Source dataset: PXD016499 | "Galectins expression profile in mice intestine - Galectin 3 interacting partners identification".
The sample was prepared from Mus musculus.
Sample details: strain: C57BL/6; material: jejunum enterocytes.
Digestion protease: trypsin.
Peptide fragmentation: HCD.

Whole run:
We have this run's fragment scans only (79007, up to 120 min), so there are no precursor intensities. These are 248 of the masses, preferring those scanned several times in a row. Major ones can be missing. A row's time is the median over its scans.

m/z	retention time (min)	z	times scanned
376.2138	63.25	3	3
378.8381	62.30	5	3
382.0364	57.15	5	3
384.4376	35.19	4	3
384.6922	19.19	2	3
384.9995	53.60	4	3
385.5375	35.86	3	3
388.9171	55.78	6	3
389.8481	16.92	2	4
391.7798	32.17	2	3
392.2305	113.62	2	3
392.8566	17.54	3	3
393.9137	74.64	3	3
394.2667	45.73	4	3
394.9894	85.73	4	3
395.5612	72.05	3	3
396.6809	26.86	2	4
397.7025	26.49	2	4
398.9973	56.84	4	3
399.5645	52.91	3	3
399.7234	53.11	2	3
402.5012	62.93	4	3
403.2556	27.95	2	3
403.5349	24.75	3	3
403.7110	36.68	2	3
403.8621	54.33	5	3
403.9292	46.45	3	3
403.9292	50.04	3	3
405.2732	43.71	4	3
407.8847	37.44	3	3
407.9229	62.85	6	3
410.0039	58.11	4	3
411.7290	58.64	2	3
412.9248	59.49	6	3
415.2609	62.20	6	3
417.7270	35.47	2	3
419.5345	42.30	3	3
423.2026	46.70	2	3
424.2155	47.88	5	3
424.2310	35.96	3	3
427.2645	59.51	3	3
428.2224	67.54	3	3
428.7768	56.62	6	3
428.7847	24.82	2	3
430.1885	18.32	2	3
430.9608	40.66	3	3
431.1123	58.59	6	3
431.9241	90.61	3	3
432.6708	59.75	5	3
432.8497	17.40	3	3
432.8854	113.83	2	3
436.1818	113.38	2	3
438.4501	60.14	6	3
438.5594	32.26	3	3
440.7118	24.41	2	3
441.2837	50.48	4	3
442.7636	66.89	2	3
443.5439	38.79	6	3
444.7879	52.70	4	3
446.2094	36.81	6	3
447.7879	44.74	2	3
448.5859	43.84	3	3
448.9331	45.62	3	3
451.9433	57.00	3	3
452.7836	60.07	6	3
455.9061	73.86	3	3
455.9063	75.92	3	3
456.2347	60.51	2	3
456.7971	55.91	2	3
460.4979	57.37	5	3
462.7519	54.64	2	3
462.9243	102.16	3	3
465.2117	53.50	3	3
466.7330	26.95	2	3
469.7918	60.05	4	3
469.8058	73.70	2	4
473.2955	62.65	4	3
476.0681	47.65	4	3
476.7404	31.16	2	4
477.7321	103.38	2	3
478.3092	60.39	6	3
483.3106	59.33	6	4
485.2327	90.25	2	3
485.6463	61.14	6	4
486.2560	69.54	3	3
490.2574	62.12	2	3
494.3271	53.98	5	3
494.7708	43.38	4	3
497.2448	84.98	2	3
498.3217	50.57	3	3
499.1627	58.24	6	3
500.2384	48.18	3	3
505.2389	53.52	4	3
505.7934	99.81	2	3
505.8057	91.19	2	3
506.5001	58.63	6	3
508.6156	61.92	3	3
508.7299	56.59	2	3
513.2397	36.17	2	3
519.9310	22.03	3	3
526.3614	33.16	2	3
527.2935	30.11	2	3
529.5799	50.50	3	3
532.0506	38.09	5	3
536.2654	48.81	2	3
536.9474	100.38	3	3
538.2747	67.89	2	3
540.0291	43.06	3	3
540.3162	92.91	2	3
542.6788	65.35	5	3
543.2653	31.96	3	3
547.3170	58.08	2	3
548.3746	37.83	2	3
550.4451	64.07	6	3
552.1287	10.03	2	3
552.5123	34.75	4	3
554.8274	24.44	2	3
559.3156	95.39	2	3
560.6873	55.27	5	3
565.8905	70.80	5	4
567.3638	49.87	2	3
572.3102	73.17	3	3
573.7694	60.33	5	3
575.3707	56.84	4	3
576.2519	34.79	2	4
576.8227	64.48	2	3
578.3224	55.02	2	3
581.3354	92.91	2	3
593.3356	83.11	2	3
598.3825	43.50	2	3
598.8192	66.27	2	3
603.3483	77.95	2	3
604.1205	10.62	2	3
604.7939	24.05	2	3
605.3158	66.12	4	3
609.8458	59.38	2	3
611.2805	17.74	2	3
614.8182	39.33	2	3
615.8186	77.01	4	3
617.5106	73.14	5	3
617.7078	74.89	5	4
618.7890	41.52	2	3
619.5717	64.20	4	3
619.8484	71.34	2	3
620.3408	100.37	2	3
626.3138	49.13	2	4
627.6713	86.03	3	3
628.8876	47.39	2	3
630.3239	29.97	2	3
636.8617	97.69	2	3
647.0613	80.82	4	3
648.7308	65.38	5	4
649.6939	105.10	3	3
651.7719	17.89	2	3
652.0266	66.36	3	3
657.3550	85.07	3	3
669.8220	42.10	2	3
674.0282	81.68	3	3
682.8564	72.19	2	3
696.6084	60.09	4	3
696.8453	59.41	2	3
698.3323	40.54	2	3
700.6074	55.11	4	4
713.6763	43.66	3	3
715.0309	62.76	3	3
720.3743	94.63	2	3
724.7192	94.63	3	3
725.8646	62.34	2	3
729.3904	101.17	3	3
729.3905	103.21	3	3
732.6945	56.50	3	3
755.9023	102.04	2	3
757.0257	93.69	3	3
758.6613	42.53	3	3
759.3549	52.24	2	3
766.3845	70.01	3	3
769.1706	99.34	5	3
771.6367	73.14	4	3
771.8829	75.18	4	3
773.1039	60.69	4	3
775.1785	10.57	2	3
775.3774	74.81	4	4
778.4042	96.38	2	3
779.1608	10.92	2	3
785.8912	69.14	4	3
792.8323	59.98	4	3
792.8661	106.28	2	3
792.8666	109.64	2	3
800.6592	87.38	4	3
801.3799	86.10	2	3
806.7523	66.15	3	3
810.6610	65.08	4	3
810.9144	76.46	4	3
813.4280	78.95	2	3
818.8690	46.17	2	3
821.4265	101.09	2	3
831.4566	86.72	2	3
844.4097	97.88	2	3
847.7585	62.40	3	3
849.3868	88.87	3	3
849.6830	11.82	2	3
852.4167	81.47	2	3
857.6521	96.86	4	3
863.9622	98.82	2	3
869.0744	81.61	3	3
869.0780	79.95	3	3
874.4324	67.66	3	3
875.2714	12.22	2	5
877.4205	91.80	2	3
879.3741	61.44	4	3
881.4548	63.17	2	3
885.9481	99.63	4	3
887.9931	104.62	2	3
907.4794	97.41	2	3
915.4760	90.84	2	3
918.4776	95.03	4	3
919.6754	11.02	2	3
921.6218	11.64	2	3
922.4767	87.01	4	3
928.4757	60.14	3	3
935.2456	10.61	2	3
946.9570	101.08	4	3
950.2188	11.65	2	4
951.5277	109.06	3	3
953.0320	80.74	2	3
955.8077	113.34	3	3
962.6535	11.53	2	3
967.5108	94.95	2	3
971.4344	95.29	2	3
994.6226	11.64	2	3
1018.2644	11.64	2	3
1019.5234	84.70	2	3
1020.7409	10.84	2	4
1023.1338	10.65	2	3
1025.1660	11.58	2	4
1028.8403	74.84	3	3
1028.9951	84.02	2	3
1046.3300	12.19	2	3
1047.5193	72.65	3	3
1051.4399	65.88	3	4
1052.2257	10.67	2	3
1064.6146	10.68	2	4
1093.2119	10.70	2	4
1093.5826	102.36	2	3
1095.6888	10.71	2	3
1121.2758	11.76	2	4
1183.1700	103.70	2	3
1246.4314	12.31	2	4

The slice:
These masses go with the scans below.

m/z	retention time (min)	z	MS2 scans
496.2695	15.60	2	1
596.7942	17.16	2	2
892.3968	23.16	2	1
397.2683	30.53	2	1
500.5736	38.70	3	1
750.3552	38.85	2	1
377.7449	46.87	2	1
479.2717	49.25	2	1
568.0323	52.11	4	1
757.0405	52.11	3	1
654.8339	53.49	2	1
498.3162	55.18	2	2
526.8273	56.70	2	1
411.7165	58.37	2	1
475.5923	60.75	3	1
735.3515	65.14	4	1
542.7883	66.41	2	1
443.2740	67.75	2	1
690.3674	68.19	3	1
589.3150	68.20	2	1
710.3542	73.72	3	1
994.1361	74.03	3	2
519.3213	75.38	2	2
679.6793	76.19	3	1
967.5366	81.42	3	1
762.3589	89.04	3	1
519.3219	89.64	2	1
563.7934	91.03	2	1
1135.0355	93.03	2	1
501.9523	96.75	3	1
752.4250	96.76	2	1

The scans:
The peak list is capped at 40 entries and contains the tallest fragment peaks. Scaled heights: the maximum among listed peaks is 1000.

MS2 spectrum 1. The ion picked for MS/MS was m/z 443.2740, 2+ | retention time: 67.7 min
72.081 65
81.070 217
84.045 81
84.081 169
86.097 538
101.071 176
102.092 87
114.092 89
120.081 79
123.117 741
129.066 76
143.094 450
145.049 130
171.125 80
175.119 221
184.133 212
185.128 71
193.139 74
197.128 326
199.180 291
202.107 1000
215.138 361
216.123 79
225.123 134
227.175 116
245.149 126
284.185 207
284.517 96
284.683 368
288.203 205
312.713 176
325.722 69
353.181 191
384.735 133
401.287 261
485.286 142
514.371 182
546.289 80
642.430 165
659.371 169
Labelled peaks:
175.119,y1 +R
288.203,y2 +L
546.289,y4 +EE
659.371,y5 +I
227.175,b2 +LL
199.180,a2
84.045,imm. E-18
86.097,imm. L/I
Top candidate: LLIEELR (very likely)

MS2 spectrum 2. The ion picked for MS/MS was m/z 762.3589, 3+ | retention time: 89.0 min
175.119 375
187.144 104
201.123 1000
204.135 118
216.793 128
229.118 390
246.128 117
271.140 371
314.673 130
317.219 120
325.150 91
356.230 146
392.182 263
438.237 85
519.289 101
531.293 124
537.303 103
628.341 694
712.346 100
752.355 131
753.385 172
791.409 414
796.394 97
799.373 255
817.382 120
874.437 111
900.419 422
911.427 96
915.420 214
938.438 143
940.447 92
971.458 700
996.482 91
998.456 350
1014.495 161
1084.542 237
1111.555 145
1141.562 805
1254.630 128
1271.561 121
Labelled peaks:
204.135,y2 +GK
317.219,y3 +L
519.289,y4 +W[+15.9949]
796.394,y6 +NY
911.427,y7 +D
998.456,y8 +S
1111.555,y9 +I
1271.561,y10 +C[+57.0215]
752.355,b6
915.420,b7 +Y
1014.495,b8 +V
996.482,b8-18
Top candidate: FFKDVDYVC[+57.0215]ISDNYW[+15.9949]LGK (very likely)

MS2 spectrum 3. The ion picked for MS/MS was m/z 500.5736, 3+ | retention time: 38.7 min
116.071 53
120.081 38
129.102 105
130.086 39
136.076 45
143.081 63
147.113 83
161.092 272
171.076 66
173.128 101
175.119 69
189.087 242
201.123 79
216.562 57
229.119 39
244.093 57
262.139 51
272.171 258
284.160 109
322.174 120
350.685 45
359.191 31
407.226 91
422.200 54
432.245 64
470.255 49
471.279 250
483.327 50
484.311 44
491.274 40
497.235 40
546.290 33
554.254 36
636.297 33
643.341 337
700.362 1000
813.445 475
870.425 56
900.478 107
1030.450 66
Labelled peaks:
147.113,y1 +K
262.139,y2 +D
870.425,y7
1030.450,y8 +C[+57.0215]
636.297,y11(2+) +GAL
229.119,b2 +LD
470.255,b5 +GAL
129.102,y1-18
130.086,y1-17
201.123,a2
136.076,imm. Y
Top candidate: LDGALC[+57.0215]SYTEKDK (very likely)

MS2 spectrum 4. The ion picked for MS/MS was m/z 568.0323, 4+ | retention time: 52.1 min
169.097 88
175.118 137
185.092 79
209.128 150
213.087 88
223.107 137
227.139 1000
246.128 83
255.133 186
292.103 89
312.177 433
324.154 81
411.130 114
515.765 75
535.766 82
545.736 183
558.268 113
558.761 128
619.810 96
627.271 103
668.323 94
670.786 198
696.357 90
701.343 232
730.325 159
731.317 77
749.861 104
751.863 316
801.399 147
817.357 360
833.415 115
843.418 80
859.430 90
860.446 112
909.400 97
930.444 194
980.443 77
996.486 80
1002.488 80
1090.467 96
Labelled peaks:
859.430,y7
996.486,y8 +H
619.810,y10(2+) +EL
701.343,y11(2+) +Y
751.863,y12(2+) +T
801.399,y13(2+) +V
1002.488,y17(2+)
169.097,b2 +AP
668.323,b7
Top candidate: APPDSSLVTYELHSRPEQDK (very likely)

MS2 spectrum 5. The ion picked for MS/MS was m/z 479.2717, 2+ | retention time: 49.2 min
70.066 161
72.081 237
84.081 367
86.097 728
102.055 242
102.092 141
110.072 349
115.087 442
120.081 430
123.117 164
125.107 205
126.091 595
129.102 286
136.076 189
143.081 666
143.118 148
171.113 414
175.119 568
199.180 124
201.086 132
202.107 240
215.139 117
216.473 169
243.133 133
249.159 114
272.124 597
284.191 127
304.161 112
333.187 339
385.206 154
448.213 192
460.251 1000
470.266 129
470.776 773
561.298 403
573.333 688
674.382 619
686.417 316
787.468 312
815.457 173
Labelled peaks:
175.119,y1 +R
304.161,y2 +E
460.251,y4 +GV
573.333,y5 +L
686.417,y6 +L
815.457,y7 +E
143.081,b2 +AA
272.124,b3 +E
385.206,b4 +L
115.087,a2
470.266,precursor-18(2+)
143.118,int. LG-28
171.113,int. LG
201.086,int. AE
215.139,int. EL-28
243.133,int. EL
72.081,imm. V
86.097,imm. L/I
102.055,imm. E
Top candidate: AAELLGVER (near certain)

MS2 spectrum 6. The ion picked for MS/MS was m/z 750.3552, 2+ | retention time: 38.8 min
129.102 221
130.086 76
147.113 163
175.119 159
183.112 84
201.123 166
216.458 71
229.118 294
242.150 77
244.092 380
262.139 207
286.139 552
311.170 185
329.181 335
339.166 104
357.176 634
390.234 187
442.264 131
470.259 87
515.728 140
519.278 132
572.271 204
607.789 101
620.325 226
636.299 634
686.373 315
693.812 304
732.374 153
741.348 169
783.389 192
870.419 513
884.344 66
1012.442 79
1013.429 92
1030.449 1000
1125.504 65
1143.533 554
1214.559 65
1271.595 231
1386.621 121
The same neutral mass as scan 3, in a different charge state and at about the same time. The peaks in common include scan 3's b2, b5, y1, y2, y7, y8 and y11(2+).
Labelled peaks:
147.113,y1 +K
262.139,y2 +D
390.234,y3 +K
519.278,y4 +E
620.325,y5 +T
783.389,y6 +Y
870.419,y7 +S
1030.449,y8 +C[+57.0215]
515.728,y8(2+)
1143.533,y9 +L
572.271,y9(2+)
607.789,y10(2+) +A
1271.595,y11 +G
636.299,y11(2+)
1386.621,y12 +D
693.812,y12(2+)
229.118,b2 +LD
286.139,b3 +G
357.176,b4 +A
470.259,b5 +L
129.102,y1-18
130.086,y1-17
1012.442,y8-18
1013.429,y8-17
339.166,b4-18
201.123,a2
329.181,a4
442.264,a5
741.348,precursor-18(2+)
242.150,int. GAL
244.092,int. DGA
Top candidate: LDGALC[+57.0215]SYTEKDK (near certain)

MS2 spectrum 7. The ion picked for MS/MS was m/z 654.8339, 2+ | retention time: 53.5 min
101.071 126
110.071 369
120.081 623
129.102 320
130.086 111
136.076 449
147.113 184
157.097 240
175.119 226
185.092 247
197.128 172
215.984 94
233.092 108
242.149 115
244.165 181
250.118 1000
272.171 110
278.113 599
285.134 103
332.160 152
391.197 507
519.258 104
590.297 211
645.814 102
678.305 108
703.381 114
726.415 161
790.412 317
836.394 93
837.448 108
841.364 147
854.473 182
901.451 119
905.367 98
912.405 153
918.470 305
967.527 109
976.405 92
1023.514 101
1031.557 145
Labelled peaks:
147.113,y1 +K
244.165,y2 +P
590.297,y5 +AQM[+15.9949]
703.381,y6 +L
1031.557,y9 +IQS
278.113,b2 +NY
391.197,b3 +I
519.258,b4 +Q
790.412,b7 +SLA
918.470,b8 +Q
129.102,y1-18
130.086,y1-17
726.415,y7-64
854.473,y8-64
901.451,b8-17
250.118,a2
242.149,int. IQ
101.071,imm. Q
136.076,imm. Y
Top candidate: NYIQSLAQM[+15.9949]PK (near certain)

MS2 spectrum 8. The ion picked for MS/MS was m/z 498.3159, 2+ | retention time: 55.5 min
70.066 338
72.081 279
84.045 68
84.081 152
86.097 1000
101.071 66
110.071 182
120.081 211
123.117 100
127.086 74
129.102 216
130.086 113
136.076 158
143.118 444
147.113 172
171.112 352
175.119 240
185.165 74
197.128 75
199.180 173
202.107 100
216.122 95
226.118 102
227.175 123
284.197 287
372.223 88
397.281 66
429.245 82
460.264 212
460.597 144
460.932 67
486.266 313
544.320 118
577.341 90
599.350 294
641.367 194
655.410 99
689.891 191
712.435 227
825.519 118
Labelled peaks:
147.113,y1 +K
372.223,y3 +PQ
429.245,y4 +G
486.266,y5 +G
599.350,y6 +I
712.435,y7 +L
825.519,y8 +I
171.112,b2 +AV
284.197,b3 +I
397.281,b4 +L
129.102,y1-18
130.086,y1-17
143.118,a2
199.180,int. IL-28
226.118,int. PQ
227.175,int. IL
70.066,imm. P
72.081,imm. V
84.045,imm. Q-17
84.081,imm. K-17
86.097,imm. L/I
101.071,imm. Q
Top candidate: AVILIGGPQK (near certain)

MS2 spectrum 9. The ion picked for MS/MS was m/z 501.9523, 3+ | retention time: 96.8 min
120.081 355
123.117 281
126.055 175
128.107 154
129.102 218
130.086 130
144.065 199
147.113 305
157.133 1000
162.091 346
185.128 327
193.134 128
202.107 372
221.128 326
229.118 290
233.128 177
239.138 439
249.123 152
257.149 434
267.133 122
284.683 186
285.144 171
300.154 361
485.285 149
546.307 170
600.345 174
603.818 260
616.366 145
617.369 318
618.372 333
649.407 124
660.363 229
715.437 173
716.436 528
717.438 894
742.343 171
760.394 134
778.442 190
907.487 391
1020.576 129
Labelled peaks:
147.113,y1 +K
649.407,y5
778.442,y6 +E
907.487,y7 +E
1020.576,y8 +I
546.307,y9(2+) +A
603.818,y10(2+) +D
660.363,y11(2+) +I
185.128,b2 +AI
129.102,y1-18
130.086,y1-17
157.133,a2
300.154,int. IDA
120.081,imm. F
Top candidate: AIIDAIEEFVQKK (near certain)

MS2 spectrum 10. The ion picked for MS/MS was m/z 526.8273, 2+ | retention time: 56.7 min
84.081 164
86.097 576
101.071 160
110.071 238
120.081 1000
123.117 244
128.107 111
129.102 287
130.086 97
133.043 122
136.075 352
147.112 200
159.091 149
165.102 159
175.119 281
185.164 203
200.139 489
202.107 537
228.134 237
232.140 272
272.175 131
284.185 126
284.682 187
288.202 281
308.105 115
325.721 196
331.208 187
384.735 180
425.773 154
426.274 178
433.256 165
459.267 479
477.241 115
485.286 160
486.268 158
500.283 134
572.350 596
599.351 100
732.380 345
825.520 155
Labelled peaks:
147.112,y1 +K
486.268,y5
599.351,y6 +I
825.520,y8 +IL
228.134,b2 +[+57.0215]-AV
129.102,y1-18
130.086,y1-17
101.071,a1
200.139,a2
84.081,imm. K-17
86.097,imm. L/I
Top candidate: [+57.0215]-AVILIGGPQK (long shot)

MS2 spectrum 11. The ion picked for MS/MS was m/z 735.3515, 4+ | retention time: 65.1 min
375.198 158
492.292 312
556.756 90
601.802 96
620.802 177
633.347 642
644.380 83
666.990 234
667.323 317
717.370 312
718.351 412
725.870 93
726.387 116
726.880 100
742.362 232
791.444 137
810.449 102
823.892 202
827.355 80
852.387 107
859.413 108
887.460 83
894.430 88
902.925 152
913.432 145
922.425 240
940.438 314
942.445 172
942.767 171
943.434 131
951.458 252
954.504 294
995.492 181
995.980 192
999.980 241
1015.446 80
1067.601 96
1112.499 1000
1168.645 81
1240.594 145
Labelled peaks:
375.198,y3 +AER
852.387,y7
1015.446,y8 +Y
1112.499,y9 +P
556.756,y9(2+)
1240.594,y10 +K
620.802,y10(2+)
742.362,y13(2+) +GSV
823.892,y14(2+) +Y
859.413,y15(2+) +A
902.925,y16(2+) +S
951.458,y17(2+) +P
999.980,y18(2+) +P
666.990,y18(3+)
913.432,y25(3+)
942.445,y26(3+) +S
940.438,b9
922.425,b9-18
667.323,y18(3+) 13C
Top candidate: LSLEGDHSTPPSAYGSVKPYTNFDAER (near certain)

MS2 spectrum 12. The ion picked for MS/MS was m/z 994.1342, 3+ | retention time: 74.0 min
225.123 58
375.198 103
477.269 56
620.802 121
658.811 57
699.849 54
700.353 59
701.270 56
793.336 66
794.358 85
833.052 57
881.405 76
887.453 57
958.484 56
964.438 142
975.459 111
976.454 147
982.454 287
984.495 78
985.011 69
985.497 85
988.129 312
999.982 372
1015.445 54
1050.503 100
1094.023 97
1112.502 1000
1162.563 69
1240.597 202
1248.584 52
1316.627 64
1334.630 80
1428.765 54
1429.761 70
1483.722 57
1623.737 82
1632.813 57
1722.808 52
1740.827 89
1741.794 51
Labelled peaks:
375.198,y3 +AER
1015.445,y8
1112.502,y9 +P
1240.597,y10 +K
620.802,y10(2+)
1483.722,y13 +GSV
999.982,y18(2+)
1050.503,y19(2+) +T
1094.023,y20(2+) +S
1162.563,y21(2+) +H
1248.584,y23(2+) +GD
794.358,b7
881.405,b8 +S
982.454,b9 +T
1334.630,b13
1740.827,b17
225.123,b2-18
964.438,b9-18
1316.627,b13-18
658.811,b13-18(2+)
1623.737,b16-18
1722.808,b17-18
988.129,precursor-18(3+)
Top candidate: [+42.0106]-LSLEGDHSTPPSAYGSVKPYTNFDAER (long shot)

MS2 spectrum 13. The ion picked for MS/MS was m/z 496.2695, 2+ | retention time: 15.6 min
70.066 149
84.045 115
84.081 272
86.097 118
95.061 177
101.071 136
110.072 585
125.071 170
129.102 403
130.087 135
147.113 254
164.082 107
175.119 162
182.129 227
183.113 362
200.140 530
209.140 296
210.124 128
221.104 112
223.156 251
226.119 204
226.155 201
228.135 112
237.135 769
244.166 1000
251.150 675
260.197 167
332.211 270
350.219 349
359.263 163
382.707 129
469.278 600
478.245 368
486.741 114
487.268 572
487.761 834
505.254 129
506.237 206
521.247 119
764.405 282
Labelled peaks:
147.113,y1 +K
244.166,y2 +P
469.278,y4 +PQ
764.405,y7 +TGH
382.707,y7(2+)
228.135,b2 +QV
129.102,y1-18
130.087,y1-17
226.155,y2-18
210.124,b2-18
505.254,b5-18
506.237,b5-17
101.071,a1
200.140,a2
487.268,precursor-18(2+)
487.761,precursor-17(2+)
226.119,int. PQ
70.066,imm. P
84.045,imm. Q-17
84.081,imm. K-17
110.072,imm. H
Top candidate: QVTGHPQPK (near certain)

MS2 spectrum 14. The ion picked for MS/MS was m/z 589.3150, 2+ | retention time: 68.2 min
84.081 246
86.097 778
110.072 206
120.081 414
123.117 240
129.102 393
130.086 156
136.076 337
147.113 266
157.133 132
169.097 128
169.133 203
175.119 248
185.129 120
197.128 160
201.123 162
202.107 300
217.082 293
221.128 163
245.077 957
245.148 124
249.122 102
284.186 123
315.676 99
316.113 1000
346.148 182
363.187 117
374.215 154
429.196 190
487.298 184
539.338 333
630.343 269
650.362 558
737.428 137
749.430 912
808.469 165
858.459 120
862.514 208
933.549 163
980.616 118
Labelled peaks:
175.119,y1 +R
374.215,y3 +AQ
487.298,y4 +L
650.362,y5 +Y
749.430,y6 +V
862.514,y7 +I
933.549,y8 +A
245.077,b2 +DE
316.113,b3 +A
429.196,b4 +I
217.082,a2
157.133,int. AI-28
185.129,int. AI
86.097,imm. L/I
136.076,imm. Y
Top candidate: DEAIVYLAQR (near certain)

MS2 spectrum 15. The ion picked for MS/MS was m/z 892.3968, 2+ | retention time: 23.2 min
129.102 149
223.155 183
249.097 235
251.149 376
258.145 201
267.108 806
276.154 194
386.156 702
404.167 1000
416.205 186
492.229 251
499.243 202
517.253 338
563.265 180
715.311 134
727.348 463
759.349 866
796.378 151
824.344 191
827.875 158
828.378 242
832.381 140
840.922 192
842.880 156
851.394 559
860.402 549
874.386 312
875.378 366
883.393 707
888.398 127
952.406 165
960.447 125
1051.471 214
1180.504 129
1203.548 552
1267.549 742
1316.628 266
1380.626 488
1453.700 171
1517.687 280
Labelled peaks:
276.154,y2 +EK
492.229,y4 +SE
563.265,y5 +A
824.344,y7 +NM[+15.9949]
952.406,y8 +Q
1051.471,y9 +V
1180.504,y10 +E
1267.549,y11 +S
1380.626,y12 +L
1517.687,y13 +H
759.349,y13(2+)
827.875,y14(2+) +H
267.108,b2 +EH
404.167,b3 +H
517.253,b4 +L
960.447,b8
129.102,y1-18
258.145,y2-18
888.398,y8-64
1203.548,y11-64
1316.628,y12-64
727.348,y13-64(2+)
249.097,b2-18
386.156,b3-18
499.243,b4-18
715.311,b6-18
860.402,precursor-64(2+)
883.393,precursor-18(2+)
223.155,int. HL-28
251.149,int. HL
828.378,y14(2+) 13C
Top candidate: EHHLSEVQNM[+15.9949]ASEEK (near certain)

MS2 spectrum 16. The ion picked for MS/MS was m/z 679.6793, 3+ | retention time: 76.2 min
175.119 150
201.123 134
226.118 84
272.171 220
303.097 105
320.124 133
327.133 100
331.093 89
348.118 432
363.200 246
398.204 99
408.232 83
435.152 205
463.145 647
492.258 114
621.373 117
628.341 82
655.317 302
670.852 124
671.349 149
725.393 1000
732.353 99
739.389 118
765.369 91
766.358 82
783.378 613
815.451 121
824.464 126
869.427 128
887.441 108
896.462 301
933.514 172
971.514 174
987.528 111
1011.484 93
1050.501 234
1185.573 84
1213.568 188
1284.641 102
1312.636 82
Labelled peaks:
175.119,y1 +R
272.171,y2 +P
628.341,y5 +QVE
725.393,y6 +P
363.200,y6(2+)
824.464,y7 +V
987.528,y8 +Y
887.441,b8
1050.501,b9 +Y
1213.568,b10 +Y
1312.636,b11 +V
783.378,b7-17
869.427,b8-18
1185.573,a10
1284.641,a11
201.123,int. LS
226.118,int. PQ
327.133,int. YY
Top candidate: AREC[+57.0215]GLLSYYVPQVEPR (very likely)

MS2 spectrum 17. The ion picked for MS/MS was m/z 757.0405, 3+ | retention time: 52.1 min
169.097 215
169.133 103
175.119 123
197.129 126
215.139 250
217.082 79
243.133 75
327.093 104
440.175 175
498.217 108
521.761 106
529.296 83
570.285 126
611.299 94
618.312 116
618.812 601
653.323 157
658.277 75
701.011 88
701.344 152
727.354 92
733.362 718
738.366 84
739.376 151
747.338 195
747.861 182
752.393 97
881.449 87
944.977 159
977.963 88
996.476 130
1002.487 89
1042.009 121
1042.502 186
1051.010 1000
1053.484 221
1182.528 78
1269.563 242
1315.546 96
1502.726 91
The same neutral mass as scan 4, in a different charge state and at about the same time. The peaks in common include scan 4's b2, y8, y11(2+) and y17(2+).
Labelled peaks:
996.476,y8
701.344,y11(2+) +YEL
1502.726,y12 +T
944.977,y16(2+)
1002.487,y17(2+) +D
1051.010,y18(2+) +P
701.011,y18(3+)
733.362,y19(3+) +P
169.097,b2 +AP
611.299,y10-17(2+)
1042.009,y18-18(2+)
1042.502,y18-17(2+)
1053.484,b19-17(2+)
Top candidate: APPDSSLVTYELHSRPEQDK (very likely)

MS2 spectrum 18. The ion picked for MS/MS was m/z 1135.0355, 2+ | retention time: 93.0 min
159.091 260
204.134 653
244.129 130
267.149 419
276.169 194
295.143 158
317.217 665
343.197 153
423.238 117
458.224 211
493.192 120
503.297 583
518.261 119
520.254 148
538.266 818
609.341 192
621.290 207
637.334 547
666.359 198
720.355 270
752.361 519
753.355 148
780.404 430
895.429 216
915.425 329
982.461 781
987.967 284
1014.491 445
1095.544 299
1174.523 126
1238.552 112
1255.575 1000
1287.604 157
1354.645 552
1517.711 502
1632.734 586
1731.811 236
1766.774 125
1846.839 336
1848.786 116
Compared with scan 2, the neutral mass is about 16.00 Da lighter. The peaks in common include that scan's b6, b7, b8, y2 and y3. Shifted by that mass: that scan's y4 to 503.297, y6 to 780.404, y7 to 895.429, y8 to 982.461, y9 to 1095.544.
Labelled peaks:
204.134,y2 +GK
317.217,y3 +L
503.297,y4 +W
666.359,y5 +Y
780.404,y6 +N
895.429,y7 +D
982.461,y8 +S
1095.544,y9 +I
1255.575,y10 +C[+57.0215]
1354.645,y11 +V
1517.711,y12 +Y
1632.734,y13 +D
1731.811,y14 +V
1846.839,y15 +D
987.967,y16(2+) +K
295.143,b2 +FF
423.238,b3 +K
538.266,b4 +D
637.334,b5 +V
752.361,b6 +D
915.425,b7 +Y
1014.491,b8 +V
1174.523,b9 +C[+57.0215]
1287.604,b10 +I
1766.774,b14
1238.552,y10-17
520.254,b4-18
267.149,a2
609.341,a5
244.129,int. KD
276.169,int. FK
343.197,int. KDV
458.224,int. KDVD
493.192,int. DVDY
159.091,imm. W
Top candidate: FFKDVDYVC[+57.0215]ISDNYWLGK (near certain)

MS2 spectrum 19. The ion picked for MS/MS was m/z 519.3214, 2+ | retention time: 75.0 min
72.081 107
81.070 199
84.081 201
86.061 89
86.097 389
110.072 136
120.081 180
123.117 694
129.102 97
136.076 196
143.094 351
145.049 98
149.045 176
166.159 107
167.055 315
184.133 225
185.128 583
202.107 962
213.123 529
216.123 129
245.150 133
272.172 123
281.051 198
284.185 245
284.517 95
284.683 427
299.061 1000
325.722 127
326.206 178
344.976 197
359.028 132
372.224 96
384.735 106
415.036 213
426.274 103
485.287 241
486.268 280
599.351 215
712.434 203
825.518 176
Against scan 8, the neutral mass is about 42.01 Da heavier. The peaks in common include scan 8's y3, y5, y6, y7 and y8. Moved by the same mass: scan 8's b2 to 213.123, b3 to 326.206.
Labelled peaks:
372.224,y3 +PQK
486.268,y5 +GG
599.351,y6 +I
712.434,y7 +L
825.518,y8 +I
213.123,b2 +[+42.0106]-AV
326.206,b3 +I
129.102,y1-18
86.061,a1
185.128,a2
72.081,imm. V
84.081,imm. K-17
86.097,imm. L/I
Top candidate: [+42.0106]-AVILIGGPQK (likely)

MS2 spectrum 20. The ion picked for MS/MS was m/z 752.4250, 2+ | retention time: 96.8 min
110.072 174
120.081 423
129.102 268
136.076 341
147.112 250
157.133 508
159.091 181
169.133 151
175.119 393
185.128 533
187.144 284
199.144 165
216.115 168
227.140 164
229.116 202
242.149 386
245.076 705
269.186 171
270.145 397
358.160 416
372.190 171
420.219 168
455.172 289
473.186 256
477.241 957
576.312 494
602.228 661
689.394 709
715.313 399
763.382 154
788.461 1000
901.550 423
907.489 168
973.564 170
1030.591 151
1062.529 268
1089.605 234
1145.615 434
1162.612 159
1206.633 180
The same neutral mass as scan 9, at another charge and at about the same time. Shared peaks include that scan's b2, y1 and y7.
Labelled peaks:
147.112,y1 +K
907.489,y7
1206.633,y10 +DAI
185.128,b2 +AI
129.102,y1-18
157.133,a2
120.081,imm. F
Top candidate: AIIDAIEEFVQKK (very likely)

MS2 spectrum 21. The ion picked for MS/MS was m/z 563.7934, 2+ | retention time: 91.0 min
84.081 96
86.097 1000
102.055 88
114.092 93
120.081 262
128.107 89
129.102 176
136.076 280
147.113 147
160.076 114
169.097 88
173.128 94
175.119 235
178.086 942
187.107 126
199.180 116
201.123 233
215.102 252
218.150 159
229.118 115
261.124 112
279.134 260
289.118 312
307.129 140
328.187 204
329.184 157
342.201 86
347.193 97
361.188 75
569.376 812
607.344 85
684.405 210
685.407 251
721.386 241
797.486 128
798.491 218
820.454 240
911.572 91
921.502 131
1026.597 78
Labelled peaks:
147.113,y1 +K
218.150,y2 +A
347.193,y3 +E
607.344,y5 +FL
721.386,y6 +N
820.454,y7 +V
921.502,y8 +T
307.129,b2 +[+42.0106]-YT
129.102,y1-18
201.123,y2-17
329.184,y3-18
289.118,b2-18
178.086,a1
279.134,a2
361.188,int. VNF
84.081,imm. K-17
86.097,imm. L/I
102.055,imm. E
120.081,imm. F
136.076,imm. Y
Top candidate: [+42.0106]-YTVNFLEAK (very likely)

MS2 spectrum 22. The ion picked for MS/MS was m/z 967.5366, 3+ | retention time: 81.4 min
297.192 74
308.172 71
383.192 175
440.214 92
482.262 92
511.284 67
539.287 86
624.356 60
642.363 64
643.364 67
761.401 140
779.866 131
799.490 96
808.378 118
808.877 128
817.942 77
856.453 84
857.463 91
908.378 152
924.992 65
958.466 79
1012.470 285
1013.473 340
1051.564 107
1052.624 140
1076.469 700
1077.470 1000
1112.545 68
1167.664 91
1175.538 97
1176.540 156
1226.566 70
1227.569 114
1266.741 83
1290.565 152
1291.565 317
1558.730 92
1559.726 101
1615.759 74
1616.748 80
Labelled peaks:
799.490,y7
1052.624,y10 +GPV
1167.664,y11 +D
1266.741,y12 +V
308.172,b3 +AVH
761.401,b15(2+)
817.942,b16(2+) +I
924.992,b18(2+) +VD
1051.564,b21(2+) +GPV
Top candidate: AVHHLQLAALDSHGAIVDGPVPITIEVK (toss-up)
Probably mixed in: GFIGPGIDVPAPDM[+15.9949]STGER (2+, m/z 966.46): b7 642.363, b9 856.453, y8 908.378, y10 1076.469, y11 1175.538, y12 1290.565

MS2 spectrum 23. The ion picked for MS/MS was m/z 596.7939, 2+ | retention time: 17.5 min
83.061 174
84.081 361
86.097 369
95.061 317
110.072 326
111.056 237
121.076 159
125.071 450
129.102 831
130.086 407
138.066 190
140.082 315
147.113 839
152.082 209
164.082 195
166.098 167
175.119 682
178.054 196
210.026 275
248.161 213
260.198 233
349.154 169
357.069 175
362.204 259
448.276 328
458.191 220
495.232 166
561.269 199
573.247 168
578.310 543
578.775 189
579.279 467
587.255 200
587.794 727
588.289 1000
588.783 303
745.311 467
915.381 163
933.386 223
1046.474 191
Labelled peaks:
147.113,y1 +K
260.198,y2 +L
448.276,y4 +TS
745.311,b6
933.386,b8 +TS
1046.474,b9 +L
129.102,y1-18
130.086,y1-17
915.381,b8-18
458.191,b8-18(2+)
84.081,imm. K-17
86.097,imm. L/I
Top candidate: QSREEDTSLK (very likely)

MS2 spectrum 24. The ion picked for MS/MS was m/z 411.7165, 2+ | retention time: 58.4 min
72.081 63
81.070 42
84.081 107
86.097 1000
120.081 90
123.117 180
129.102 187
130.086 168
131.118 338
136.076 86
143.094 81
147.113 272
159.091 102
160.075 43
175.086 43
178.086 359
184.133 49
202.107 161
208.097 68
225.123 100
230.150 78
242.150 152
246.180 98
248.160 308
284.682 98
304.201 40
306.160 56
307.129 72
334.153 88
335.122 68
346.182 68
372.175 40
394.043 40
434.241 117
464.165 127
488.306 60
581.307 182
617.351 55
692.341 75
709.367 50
Labelled peaks: no assignments
Top candidate: unidentified

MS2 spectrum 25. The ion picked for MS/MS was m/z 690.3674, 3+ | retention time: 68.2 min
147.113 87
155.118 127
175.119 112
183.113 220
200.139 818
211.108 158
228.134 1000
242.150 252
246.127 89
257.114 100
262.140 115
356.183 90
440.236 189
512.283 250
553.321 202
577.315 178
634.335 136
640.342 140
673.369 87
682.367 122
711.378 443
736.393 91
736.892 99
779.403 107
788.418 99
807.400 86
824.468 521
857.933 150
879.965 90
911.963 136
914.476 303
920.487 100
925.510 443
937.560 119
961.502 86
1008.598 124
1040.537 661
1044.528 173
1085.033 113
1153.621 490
Labelled peaks:
175.119,y1 +R
788.418,y6
1044.528,y8 +QQ
736.393,y12(2+)
857.933,y14(2+) +NE
914.476,y15(2+) +L
242.150,b2 +LQ
1153.621,b10
577.315,b10(2+)
736.892,y12(2+) 13C
Top candidate: LQLNEGELKQQEELIER (very likely)
Probably mixed in: LNLDTLAQHLDK (2+, m/z 690.88): y1 147.113, b2 228.134, y2 262.140, y4 512.283, y5 640.342, y6 711.378, y7 824.468, y8 925.510, y9 1040.537

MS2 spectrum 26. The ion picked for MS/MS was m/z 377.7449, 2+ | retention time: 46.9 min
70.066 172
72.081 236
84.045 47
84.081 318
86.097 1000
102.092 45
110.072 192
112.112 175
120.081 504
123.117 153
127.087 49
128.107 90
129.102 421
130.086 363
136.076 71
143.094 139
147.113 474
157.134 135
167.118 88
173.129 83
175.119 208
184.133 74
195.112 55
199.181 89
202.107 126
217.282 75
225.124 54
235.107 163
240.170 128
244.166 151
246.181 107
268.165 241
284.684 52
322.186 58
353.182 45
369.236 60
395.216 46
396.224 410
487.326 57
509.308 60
Labelled peaks:
147.113,y1 +K
246.181,y2 +V
487.326,y5 +GAL
244.166,y5(2+)
268.165,b2 +[+42.0106]-KP
396.224,b4 +GA
509.308,b5 +L
129.102,y1-18
130.086,y1-17
240.170,a2
70.066,imm. P
72.081,imm. V
84.081,imm. K-17
86.097,imm. L/I
Top candidate: [+42.0106]-KPGALVK (very likely)

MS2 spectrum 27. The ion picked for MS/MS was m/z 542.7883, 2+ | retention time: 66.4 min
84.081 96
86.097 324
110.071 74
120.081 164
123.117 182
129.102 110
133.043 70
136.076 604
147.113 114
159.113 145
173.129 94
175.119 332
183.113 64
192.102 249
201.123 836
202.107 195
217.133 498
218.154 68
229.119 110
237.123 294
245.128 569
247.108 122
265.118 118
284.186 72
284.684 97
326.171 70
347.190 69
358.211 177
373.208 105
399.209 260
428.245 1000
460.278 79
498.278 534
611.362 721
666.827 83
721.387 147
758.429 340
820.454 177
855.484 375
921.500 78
Compared with scan 21, this peptide measures about 42.01 Da lighter. Recurring here: scan 21's y1, y3, y6, y7 and y8. Shifted by that mass: scan 21's b2 to 265.118.
Labelled peaks:
147.113,y1 +K
347.190,y3 +EA
460.278,y4 +L
721.387,y6 +NF
820.454,y7 +V
921.500,y8 +T
265.118,b2 +YT
129.102,y1-18
201.123,y2-17
247.108,b2-18
237.123,a2
84.081,imm. K-17
86.097,imm. L/I
120.081,imm. F
136.076,imm. Y
Top candidate: YTVNFLEAK (near certain)
Probably mixed in: DLPFIVSHR (2+, m/z 542.30): y1 175.119, b2 229.119, b3 326.171, y3 399.209, y4 498.278, y5 611.362, y6 758.429, y7 855.484

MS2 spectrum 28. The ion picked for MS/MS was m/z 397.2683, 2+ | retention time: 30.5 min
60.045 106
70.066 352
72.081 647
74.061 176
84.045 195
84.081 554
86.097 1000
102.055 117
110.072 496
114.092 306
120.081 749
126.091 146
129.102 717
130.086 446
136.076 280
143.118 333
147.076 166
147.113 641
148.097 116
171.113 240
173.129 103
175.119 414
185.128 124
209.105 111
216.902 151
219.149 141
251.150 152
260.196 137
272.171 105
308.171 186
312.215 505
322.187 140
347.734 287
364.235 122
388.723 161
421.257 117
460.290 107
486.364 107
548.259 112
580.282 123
Labelled peaks:
147.113,y1 +K
260.196,y2 +L
486.364,y4 +LI
312.215,y5(2+) +H
347.734,y6(2+) +A
171.113,b2 +VA
308.171,b3 +H
421.257,b4 +L
129.102,y1-18
130.086,y1-17
143.118,a2
209.105,int. AH
251.150,int. HL
322.187,int. AHL
364.235,int. HLI
72.081,imm. V
84.081,imm. K-17
86.097,imm. L/I
110.072,imm. H
Top candidate: VAHLILK (near certain)

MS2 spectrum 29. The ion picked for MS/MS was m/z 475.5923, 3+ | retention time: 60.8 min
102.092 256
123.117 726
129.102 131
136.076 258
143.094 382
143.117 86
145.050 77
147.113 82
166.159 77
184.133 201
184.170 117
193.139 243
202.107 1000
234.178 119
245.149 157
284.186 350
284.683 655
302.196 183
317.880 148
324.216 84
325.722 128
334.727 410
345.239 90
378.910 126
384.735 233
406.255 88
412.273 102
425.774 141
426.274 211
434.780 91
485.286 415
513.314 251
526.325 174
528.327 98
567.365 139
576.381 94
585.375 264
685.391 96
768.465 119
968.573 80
Labelled peaks:
147.113,y1 +K
129.102,y1-18
136.076,imm. Y
Top candidate: YSILASTLKDEGK (long shot)

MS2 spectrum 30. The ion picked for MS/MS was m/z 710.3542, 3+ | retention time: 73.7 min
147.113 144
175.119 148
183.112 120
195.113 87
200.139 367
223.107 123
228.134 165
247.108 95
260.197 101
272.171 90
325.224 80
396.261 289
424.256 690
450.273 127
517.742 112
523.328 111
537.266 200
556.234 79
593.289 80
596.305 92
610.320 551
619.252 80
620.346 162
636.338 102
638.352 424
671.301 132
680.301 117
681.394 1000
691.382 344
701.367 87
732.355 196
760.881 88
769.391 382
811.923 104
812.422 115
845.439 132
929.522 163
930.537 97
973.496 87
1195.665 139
Labelled peaks:
147.113,y1 +K
769.391,y13(2+)
228.134,b2 +NL
760.881,y13-17(2+)
671.301,b6-17
200.139,a2
Top candidate: NLTFDPETANQYLHLSHK as its M+1 isotope (toss-up)

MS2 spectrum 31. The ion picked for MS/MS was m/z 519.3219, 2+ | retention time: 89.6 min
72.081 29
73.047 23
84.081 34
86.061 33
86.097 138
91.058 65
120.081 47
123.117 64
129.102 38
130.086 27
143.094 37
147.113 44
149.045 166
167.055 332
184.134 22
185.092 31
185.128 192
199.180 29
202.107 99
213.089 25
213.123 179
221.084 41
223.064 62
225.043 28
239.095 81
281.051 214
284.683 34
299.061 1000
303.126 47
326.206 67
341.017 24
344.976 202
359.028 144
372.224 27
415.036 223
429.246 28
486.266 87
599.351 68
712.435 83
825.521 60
Against scan 8, the neutral mass is about 42.01 Da heavier. Recurring here: scan 8's y1, y3, y4, y5, y6, y7 and y8. Moved by the same mass: that scan's b2 to 213.123, b3 to 326.206.
Labelled peaks:
147.113,y1 +K
372.224,y3 +PQ
429.246,y4 +G
486.266,y5 +G
599.351,y6 +I
712.435,y7 +L
825.521,y8 +I
213.123,b2 +[+42.0106]-AV
326.206,b3 +I
129.102,y1-18
130.086,y1-17
86.061,a1
185.128,a2
72.081,imm. V
84.081,imm. K-17
86.097,imm. L/I
Top candidate: [+42.0106]-AVILIGGPQK (very likely)

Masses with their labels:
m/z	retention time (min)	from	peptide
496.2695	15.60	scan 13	QVTGHPQPK
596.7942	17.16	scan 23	QSREEDTSLK
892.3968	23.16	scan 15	EHHLSEVQNM[+15.9949]ASEEK
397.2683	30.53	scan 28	VAHLILK
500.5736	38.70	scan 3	LDGALC[+57.0215]SYTEKDK
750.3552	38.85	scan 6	LDGALC[+57.0215]SYTEKDK
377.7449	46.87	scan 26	[+42.0106]-KPGALVK
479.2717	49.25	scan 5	AAELLGVER
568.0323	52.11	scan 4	APPDSSLVTYELHSRPEQDK
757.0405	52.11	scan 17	APPDSSLVTYELHSRPEQDK
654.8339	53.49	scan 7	NYIQSLAQM[+15.9949]PK
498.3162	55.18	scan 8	AVILIGGPQK
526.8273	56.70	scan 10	[+57.0215]-AVILIGGPQK (only a guess)
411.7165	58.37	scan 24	unlabelled
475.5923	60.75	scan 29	YSILASTLKDEGK (only a guess)
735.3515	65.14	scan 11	LSLEGDHSTPPSAYGSVKPYTNFDAER
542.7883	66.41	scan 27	YTVNFLEAK
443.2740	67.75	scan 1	LLIEELR
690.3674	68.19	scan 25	LQLNEGELKQQEELIER
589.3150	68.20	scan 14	DEAIVYLAQR
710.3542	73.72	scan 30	NLTFDPETANQYLHLSHK as its M+1 isotope (uncertain)
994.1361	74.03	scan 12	[+42.0106]-LSLEGDHSTPPSAYGSVKPYTNFDAER (only a guess)
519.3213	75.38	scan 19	[+42.0106]-AVILIGGPQK (uncertain)
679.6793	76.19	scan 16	AREC[+57.0215]GLLSYYVPQVEPR
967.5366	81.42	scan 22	AVHHLQLAALDSHGAIVDGPVPITIEVK (uncertain)
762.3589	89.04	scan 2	FFKDVDYVC[+57.0215]ISDNYW[+15.9949]LGK
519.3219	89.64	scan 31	[+42.0106]-AVILIGGPQK
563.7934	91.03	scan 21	[+42.0106]-YTVNFLEAK
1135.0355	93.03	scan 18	FFKDVDYVC[+57.0215]ISDNYWLGK
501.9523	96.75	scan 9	AIIDAIEEFVQKK
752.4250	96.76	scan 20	AIIDAIEEFVQKK